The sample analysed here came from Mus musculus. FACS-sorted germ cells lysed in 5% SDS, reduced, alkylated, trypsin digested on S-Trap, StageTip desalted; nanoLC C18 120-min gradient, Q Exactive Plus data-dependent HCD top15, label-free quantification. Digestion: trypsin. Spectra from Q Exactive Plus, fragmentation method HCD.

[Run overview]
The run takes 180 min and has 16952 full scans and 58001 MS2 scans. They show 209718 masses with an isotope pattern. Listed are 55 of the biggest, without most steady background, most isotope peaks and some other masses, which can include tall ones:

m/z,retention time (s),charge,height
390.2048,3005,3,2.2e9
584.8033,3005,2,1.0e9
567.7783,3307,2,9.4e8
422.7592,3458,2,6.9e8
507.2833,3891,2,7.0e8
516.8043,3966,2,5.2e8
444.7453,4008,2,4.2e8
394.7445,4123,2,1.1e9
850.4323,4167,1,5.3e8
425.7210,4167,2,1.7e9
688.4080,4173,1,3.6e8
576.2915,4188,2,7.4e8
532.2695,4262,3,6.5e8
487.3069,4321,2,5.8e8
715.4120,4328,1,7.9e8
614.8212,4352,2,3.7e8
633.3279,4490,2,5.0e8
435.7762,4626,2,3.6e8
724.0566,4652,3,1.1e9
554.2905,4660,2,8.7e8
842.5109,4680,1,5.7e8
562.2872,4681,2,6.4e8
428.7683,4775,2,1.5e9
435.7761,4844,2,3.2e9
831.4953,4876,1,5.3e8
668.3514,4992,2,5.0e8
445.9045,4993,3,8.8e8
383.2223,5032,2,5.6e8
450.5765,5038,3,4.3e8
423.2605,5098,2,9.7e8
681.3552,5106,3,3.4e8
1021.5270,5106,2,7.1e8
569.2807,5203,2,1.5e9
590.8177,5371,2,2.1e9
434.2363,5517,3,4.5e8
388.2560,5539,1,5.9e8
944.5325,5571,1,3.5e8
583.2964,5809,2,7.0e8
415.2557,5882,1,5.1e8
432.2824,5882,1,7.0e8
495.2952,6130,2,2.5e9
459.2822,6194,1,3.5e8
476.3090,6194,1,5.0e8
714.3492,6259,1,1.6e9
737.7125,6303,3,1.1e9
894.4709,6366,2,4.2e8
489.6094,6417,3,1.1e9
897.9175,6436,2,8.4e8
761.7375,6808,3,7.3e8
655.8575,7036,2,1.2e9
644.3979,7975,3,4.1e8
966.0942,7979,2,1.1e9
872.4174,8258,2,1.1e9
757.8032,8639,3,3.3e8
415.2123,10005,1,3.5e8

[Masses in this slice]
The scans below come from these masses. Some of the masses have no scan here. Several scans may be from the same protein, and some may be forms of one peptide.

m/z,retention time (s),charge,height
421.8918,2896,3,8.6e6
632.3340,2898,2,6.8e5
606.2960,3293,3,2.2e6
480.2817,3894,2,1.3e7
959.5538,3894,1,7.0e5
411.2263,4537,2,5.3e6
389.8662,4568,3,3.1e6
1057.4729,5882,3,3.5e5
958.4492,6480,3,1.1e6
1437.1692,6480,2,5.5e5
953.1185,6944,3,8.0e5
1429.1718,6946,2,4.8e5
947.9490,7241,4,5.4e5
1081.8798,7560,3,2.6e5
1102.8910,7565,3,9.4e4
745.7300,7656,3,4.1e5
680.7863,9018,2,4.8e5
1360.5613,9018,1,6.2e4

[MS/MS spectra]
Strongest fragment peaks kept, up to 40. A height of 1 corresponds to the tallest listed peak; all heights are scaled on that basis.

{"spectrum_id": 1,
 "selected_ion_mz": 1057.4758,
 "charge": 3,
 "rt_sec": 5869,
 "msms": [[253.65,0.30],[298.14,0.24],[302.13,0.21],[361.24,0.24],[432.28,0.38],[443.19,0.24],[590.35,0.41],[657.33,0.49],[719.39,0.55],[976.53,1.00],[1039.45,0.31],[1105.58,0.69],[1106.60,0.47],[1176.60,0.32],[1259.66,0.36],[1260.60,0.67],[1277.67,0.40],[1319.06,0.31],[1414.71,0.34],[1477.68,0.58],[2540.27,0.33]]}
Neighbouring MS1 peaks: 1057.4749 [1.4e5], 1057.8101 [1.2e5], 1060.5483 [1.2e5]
Putative peptide: EVSENM(ox)EAEAENQAESQTAEGTVESAATIK as its M+1 isotope
Assignment confidence: 85%
Also possible: other [15%]
Source protein: Nuclear autoantigenic sperm protein (Nasp, Q99MD9)
Fragment matches:
ion	m/z
y3	361.24
y4	432.28
y6	590.35
y7	719.39
y10	976.53
y11	1105.58
y12	1176.60
y13	1277.67
y13-H2O	1259.66
b3-H2O	298.14
internal AENQ	443.19

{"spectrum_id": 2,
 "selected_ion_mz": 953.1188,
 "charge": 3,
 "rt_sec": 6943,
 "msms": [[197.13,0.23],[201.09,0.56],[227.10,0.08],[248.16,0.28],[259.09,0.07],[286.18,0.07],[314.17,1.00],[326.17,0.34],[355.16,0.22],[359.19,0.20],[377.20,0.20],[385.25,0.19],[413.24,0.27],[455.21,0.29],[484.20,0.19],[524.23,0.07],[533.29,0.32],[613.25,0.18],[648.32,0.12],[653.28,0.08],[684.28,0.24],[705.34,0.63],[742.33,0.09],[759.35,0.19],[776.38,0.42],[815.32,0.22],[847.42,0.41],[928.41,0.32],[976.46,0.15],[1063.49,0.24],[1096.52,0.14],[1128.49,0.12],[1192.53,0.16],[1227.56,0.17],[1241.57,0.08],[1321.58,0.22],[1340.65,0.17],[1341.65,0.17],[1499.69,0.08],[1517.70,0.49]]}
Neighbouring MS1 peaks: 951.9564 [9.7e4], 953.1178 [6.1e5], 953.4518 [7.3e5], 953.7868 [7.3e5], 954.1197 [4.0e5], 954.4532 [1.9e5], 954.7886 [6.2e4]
Putative peptide: AELVPEQEEAMLPVEESEAAGDGVETK
Assignment confidence: 99%
Source protein: Nuclear autoantigenic sperm protein (Nasp, Q99MD9)
Fragment matches:
ion	m/z
y2	248.16
y3	377.20
y5	533.29
y6	648.32
y7	705.34
y8	776.38
y9	847.42
y10	976.46
y11	1063.49
y12	1192.53
y13	1321.58
y15	1517.70
y15²⁺	759.35
b2	201.09
b3	314.17
b4	413.24
b10	1096.52
b11	1227.56
b12	1340.65
y3-H2O	359.19
y15-H2O	1499.69
a3	286.18
a4	385.25
internal VP	197.13
internal PE	227.10
internal EE	259.09
internal VPE	326.17
internal PEQ	355.16
internal PVEE	455.21
internal PEQE	484.20
internal PEQEE	613.25
internal PEQEEA	684.28
b12 iso1	1341.65

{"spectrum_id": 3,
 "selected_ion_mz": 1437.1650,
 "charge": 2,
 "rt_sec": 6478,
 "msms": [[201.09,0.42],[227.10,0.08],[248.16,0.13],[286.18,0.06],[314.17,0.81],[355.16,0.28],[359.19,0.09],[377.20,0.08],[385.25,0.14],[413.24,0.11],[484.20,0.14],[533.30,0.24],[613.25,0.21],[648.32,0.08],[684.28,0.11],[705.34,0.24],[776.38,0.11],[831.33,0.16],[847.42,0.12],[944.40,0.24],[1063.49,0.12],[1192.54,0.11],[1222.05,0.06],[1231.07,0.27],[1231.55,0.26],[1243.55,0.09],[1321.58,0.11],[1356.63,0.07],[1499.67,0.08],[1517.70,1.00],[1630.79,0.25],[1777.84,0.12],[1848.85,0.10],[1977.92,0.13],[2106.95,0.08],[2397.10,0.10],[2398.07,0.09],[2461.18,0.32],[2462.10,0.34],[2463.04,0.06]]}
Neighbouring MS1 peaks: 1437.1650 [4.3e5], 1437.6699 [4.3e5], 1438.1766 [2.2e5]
Against scan 2, this peptide measures about 15.98 Da heavier. The peaks in common include scan 2's y6, y7, y8, y9, y11, y12, y13 and y15. Shifted by that mass: that scan's b11 to 1243.55, b12 to 1356.63.
Putative peptide: AELVPEQEEAM(ox)LPVEESEAAGDGVETK
Assignment confidence: 90%
Source protein: Nuclear autoantigenic sperm protein (Nasp, Q99MD9)
Fragment matches:
ion	m/z
y2	248.16
y3	377.20
y5	533.30
y6	648.32
y7	705.34
y8	776.38
y9	847.42
y11	1063.49
y12	1192.54
y13	1321.58
y15	1517.70
y16	1630.79
y17	1777.84
y18	1848.85
y19	1977.92
y20	2106.95
y23²⁺	1231.07
b2	201.09
b3	314.17
b4	413.24
b11	1243.55
b12	1356.63
b23	2398.07
y3-H2O	359.19
y15-H2O	1499.67
y23-CH4SO	2397.10
y23-H2O²⁺	1222.05
a3	286.18
a4	385.25
internal PE	227.10
internal PEQ	355.16
internal PEQE	484.20
internal PEQEE	613.25
internal PEQEEA	684.28

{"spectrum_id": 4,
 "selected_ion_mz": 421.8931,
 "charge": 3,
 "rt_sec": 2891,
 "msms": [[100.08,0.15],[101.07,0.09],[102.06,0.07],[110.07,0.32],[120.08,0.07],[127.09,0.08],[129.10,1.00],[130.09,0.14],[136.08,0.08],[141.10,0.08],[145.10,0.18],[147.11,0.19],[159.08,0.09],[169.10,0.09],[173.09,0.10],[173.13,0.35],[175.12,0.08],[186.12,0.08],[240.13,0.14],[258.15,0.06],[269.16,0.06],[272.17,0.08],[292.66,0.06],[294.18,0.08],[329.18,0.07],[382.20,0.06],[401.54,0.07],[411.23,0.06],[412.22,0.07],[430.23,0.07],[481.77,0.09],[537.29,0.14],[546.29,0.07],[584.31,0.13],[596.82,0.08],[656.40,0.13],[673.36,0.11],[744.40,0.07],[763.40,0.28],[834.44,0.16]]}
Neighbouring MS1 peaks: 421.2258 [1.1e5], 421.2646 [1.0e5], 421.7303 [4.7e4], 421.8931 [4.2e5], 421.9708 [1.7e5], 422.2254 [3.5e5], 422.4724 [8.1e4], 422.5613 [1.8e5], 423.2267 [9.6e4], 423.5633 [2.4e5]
Putative peptide: ATEKAPEDKFK
Assignment confidence: 99%
Source protein: Nuclear autoantigenic sperm protein (Nasp, Q99MD9)
Fragment matches:
ion	m/z
y1	147.11
y2	294.18
y4²⁺	269.16
y6	763.40
y6²⁺	382.20
y7	834.44
y8²⁺	481.77
y9²⁺	546.29
y10²⁺	596.82
b2	173.09
b4	430.23
y1-H2O	129.10
y1-NH3	130.09
b4-H2O	412.22
a2	145.10
internal EKA	329.18
immonium E	102.06
immonium F	120.08

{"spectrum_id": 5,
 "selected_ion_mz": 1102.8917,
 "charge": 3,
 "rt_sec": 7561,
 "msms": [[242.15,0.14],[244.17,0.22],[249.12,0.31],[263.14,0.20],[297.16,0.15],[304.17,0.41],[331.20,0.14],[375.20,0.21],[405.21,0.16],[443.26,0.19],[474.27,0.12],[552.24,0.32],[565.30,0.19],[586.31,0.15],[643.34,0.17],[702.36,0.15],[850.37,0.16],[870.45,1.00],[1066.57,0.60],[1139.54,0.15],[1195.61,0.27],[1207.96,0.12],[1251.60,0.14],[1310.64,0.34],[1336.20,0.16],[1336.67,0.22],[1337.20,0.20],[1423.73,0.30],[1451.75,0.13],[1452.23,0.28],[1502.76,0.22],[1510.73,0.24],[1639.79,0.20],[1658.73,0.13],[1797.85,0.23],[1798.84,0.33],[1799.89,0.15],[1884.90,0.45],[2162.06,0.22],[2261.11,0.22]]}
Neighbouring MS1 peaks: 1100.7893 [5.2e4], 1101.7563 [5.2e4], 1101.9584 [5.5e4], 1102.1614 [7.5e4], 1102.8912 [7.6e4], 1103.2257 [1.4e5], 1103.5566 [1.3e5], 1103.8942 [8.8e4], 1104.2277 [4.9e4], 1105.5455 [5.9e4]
Putative peptide: GVFTGSSGLQIVYLSGTESLDEPVPAHSFSPK
Assignment confidence: 99%
Source protein: CWF19-like protein 1 (Cwf19l1, Q8CI33)
Fragment matches:
ion	m/z
y2	244.17
y3	331.20
y5	565.30
y6	702.36
y8	870.45
y10	1066.57
y11	1195.61
y12	1310.64
y13	1423.73
y14	1510.73
y15	1639.79
y17	1797.85
y18	1884.90
y25²⁺	1336.20
y28²⁺	1451.75
b3	304.17
b4	405.21
internal LQ	242.15
internal FT	249.12
internal VY	263.14

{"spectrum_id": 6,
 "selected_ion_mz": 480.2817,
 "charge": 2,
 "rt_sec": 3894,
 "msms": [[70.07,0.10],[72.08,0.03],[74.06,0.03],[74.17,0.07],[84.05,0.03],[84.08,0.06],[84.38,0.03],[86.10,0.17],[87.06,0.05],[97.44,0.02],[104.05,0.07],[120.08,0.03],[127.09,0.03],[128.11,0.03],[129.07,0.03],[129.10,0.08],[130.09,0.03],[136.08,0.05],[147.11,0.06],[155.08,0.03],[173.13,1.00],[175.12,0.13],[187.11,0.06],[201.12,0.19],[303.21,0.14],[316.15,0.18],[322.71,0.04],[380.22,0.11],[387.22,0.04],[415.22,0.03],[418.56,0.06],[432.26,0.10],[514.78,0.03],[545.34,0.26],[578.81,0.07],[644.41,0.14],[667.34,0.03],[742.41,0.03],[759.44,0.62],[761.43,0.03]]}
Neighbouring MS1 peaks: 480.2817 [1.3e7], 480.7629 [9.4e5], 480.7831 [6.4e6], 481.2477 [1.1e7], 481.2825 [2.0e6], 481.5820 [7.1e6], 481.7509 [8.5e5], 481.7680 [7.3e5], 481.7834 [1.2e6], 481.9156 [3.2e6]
Putative peptide: SIDVIEKR
Assignment confidence: 99%
Source protein: Nuclear autoantigenic sperm protein (Nasp, Q99MD9)
Fragment matches:
ion	m/z
y1	175.12
y2	303.21
y3	432.26
y4	545.34
y5	644.41
y5²⁺	322.71
y6	759.44
y6²⁺	380.22
b2	201.12
b3	316.15
b4	415.22
y6-NH3	742.41
a2	173.13
a4	387.22
immonium V	72.08
immonium E-H2O	84.05
immonium K-NH3	84.08
immonium L/I	86.10

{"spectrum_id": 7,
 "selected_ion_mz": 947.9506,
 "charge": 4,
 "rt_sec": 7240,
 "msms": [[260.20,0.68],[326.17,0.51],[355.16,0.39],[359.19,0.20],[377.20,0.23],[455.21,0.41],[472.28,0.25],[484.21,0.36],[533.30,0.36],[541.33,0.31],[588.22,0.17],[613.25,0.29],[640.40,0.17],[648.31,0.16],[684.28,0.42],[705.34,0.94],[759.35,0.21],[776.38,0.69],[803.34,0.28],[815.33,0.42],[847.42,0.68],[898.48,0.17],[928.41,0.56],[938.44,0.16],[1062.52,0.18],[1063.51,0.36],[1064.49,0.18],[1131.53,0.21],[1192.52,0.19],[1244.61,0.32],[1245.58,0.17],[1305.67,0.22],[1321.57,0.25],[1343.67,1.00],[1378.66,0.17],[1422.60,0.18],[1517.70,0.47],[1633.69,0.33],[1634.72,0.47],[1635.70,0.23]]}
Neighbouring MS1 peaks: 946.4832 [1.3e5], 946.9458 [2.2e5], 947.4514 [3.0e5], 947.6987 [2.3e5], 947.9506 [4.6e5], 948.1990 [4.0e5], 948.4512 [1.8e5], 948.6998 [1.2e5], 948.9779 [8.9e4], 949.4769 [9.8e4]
Putative peptide: DGSSVEEVKAELVPEQEEAMLPVEESEAAGDGVETK as its M+1 isotope
Assignment confidence: 90%
Source protein: Nuclear autoantigenic sperm protein (Nasp, Q99MD9)
Fragment matches:
ion	m/z
y3	377.20
y5	533.30
y7	705.34
y8	776.38
y9	847.42
y12	1192.52
y13	1321.57
y15	1517.70
y15²⁺	759.35
b8	803.34
b11	1131.53
b12	1244.61
b13	1343.67
y3-H2O	359.19
internal VPE	326.17
internal PEQ	355.16
internal PVEE	455.21
internal PEQE	484.21
internal PEQEE	613.25
internal PEQEEA	684.28

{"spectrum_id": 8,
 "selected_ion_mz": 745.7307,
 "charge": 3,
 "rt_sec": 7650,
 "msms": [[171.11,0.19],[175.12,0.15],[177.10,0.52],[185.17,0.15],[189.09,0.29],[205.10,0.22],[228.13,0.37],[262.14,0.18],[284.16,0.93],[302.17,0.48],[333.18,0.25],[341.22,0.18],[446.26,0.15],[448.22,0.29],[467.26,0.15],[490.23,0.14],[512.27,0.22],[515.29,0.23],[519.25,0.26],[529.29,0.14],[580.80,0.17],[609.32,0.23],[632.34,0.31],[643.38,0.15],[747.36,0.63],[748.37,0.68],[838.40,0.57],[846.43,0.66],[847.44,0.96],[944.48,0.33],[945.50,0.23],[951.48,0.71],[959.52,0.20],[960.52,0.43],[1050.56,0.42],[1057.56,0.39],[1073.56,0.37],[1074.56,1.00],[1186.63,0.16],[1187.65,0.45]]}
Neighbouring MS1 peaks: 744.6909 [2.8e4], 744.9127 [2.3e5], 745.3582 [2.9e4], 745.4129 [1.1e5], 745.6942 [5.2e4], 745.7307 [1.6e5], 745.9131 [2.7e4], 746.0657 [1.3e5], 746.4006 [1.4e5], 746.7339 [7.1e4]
Putative peptide: GFGDLKTPAGLQVLNDYLADK
Assignment confidence: 99%
Source protein: Elongation factor 1-beta (Eef1b, O70251)
Fragment matches:
ion	m/z
y2	262.14
y3	333.18
y4	446.26
y5	609.32
y7	838.40
y8	951.48
y9	1050.56
b2	205.10
b5	490.23
b10	944.48
b11	1057.56
b11²⁺	529.29
y10-H2O²⁺	580.80
a2	177.10
internal LQV	341.22
internal PAGLQ	467.26
Further peaks fit a co-eluting peptide: TSLLNLVDLAGSER/2 at m/z 744.41, with y1 175.12, b2 189.09, b3 302.17, y4 448.22, y5 519.25, y6 632.34, y7 747.36, y8 846.43, y9 959.52, y10 1073.56

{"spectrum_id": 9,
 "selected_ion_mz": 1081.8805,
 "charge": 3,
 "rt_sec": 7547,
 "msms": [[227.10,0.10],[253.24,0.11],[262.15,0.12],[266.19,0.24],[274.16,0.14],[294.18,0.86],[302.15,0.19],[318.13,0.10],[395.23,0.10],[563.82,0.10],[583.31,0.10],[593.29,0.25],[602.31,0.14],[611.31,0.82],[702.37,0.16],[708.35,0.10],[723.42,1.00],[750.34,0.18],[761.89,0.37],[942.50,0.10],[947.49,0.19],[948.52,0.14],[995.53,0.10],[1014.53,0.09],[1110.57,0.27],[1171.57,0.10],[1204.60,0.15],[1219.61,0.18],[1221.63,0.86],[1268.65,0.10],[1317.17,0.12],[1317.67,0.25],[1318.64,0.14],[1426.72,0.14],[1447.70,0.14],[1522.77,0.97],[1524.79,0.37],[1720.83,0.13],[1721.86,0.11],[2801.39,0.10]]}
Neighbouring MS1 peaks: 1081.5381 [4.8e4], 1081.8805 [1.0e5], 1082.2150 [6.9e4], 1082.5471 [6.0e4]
Putative peptide: unassigned

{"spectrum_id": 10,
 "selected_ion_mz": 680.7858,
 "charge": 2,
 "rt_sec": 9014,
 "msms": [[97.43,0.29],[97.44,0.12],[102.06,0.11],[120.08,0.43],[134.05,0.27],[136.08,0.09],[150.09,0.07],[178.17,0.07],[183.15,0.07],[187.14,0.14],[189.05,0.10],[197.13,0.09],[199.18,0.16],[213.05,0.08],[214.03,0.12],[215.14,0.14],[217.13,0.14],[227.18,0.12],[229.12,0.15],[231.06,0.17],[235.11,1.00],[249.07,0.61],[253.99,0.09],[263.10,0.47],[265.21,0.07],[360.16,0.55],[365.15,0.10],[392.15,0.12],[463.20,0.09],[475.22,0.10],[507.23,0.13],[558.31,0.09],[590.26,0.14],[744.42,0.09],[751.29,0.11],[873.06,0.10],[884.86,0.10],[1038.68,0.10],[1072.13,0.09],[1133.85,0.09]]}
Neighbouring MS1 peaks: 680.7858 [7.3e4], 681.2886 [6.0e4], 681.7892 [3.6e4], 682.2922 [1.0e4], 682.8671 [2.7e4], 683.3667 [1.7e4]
Putative peptide: DFEPFDFTLDD
Assignment confidence: 99%
Source protein: CWF19-like protein 1 (Cwf19l1, Q8CI33)
Fragment matches:
ion	m/z
y1	134.05
y2	249.07
y4	463.20
b2	263.10
b3	392.15
b6	751.29
y2-H2O	231.06
a2	235.11
internal TL-CO	187.14
internal TL-H2O	197.13
internal TL	215.14
internal LD	229.12
internal PFD	360.16
internal PFDF	507.23
immonium E	102.06
immonium F	120.08

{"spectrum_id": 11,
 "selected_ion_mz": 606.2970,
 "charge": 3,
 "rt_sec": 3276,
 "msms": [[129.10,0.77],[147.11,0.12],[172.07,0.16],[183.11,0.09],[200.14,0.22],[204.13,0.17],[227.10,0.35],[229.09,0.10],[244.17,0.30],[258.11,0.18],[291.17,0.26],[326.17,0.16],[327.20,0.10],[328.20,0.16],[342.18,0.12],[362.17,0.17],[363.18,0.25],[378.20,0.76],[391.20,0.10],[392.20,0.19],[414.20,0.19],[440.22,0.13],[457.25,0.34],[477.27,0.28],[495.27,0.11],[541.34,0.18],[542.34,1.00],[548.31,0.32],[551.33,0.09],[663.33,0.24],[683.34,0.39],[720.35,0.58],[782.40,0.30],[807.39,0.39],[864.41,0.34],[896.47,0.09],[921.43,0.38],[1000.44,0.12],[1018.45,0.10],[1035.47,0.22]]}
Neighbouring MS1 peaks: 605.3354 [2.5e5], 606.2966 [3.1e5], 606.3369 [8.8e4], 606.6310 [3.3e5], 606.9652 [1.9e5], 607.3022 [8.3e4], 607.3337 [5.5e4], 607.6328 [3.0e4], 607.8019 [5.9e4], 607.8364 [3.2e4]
Putative peptide: AKQEPEVNGGSGDAVSSGK
Assignment confidence: 99%
Source protein: Nuclear autoantigenic sperm protein (Nasp, Q99MD9)
Fragment matches:
ion	m/z
y1	147.11
y2	204.13
y3	291.17
y4	378.20
y5	477.27
y6	548.31
y7	663.33
y8	720.35
y9	807.39
y10	864.41
y11	921.43
y12	1035.47
b2	200.14
b3	328.20
b4	457.25
b6	683.34
b6²⁺	342.18
b7	782.40
y1-H2O	129.10
y12-NH3	1018.45
b2-NH3	183.11
b4-NH3	440.22
internal NG	172.07
internal EP	227.10
internal NGG	229.09
internal QE	258.11
internal PEV	326.17

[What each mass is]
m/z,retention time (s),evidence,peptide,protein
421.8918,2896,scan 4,ATEKAPEDKFK,Nasp
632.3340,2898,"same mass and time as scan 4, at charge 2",ATEKAPEDKFK,Nasp
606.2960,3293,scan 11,AKQEPEVNGGSGDAVSSGK,Nasp
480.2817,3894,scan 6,SIDVIEKR,Nasp
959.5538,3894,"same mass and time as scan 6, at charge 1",SIDVIEKR,Nasp
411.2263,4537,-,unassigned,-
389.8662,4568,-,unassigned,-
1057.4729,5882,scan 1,EVSENM(ox)EAEAENQAESQTAEGTVESAATIK as its M+1 isotope,Nasp
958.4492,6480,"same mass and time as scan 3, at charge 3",AELVPEQEEAM(ox)LPVEESEAAGDGVETK,Nasp
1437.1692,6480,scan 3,AELVPEQEEAM(ox)LPVEESEAAGDGVETK,Nasp
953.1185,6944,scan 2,AELVPEQEEAMLPVEESEAAGDGVETK,Nasp
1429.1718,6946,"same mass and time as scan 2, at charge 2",AELVPEQEEAMLPVEESEAAGDGVETK,Nasp
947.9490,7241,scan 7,DGSSVEEVKAELVPEQEEAMLPVEESEAAGDGVETK as its M+1 isotope,Nasp
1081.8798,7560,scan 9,unassigned,-
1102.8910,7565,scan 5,GVFTGSSGLQIVYLSGTESLDEPVPAHSFSPK,Cwf19l1
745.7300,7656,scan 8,GFGDLKTPAGLQVLNDYLADK,Eef1b
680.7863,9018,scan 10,DFEPFDFTLDD,Cwf19l1
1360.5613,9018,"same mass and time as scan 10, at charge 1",DFEPFDFTLDD,Cwf19l1

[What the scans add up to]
- Scans 1, 2, 3, 4, 6, 7 and 11: 6 peptides of Nuclear autoantigenic sperm protein (Nasp, Q99MD9). These scans cover residues 393-428, 433-443, 596-603 and 721-769 of its 773 residues.
- Scans 5 and 10: 2 peptides of CWF19-like protein 1 (Cwf19l1, Q8CI33). These scans cover residues 100-131 and 527-537 of its 537 residues.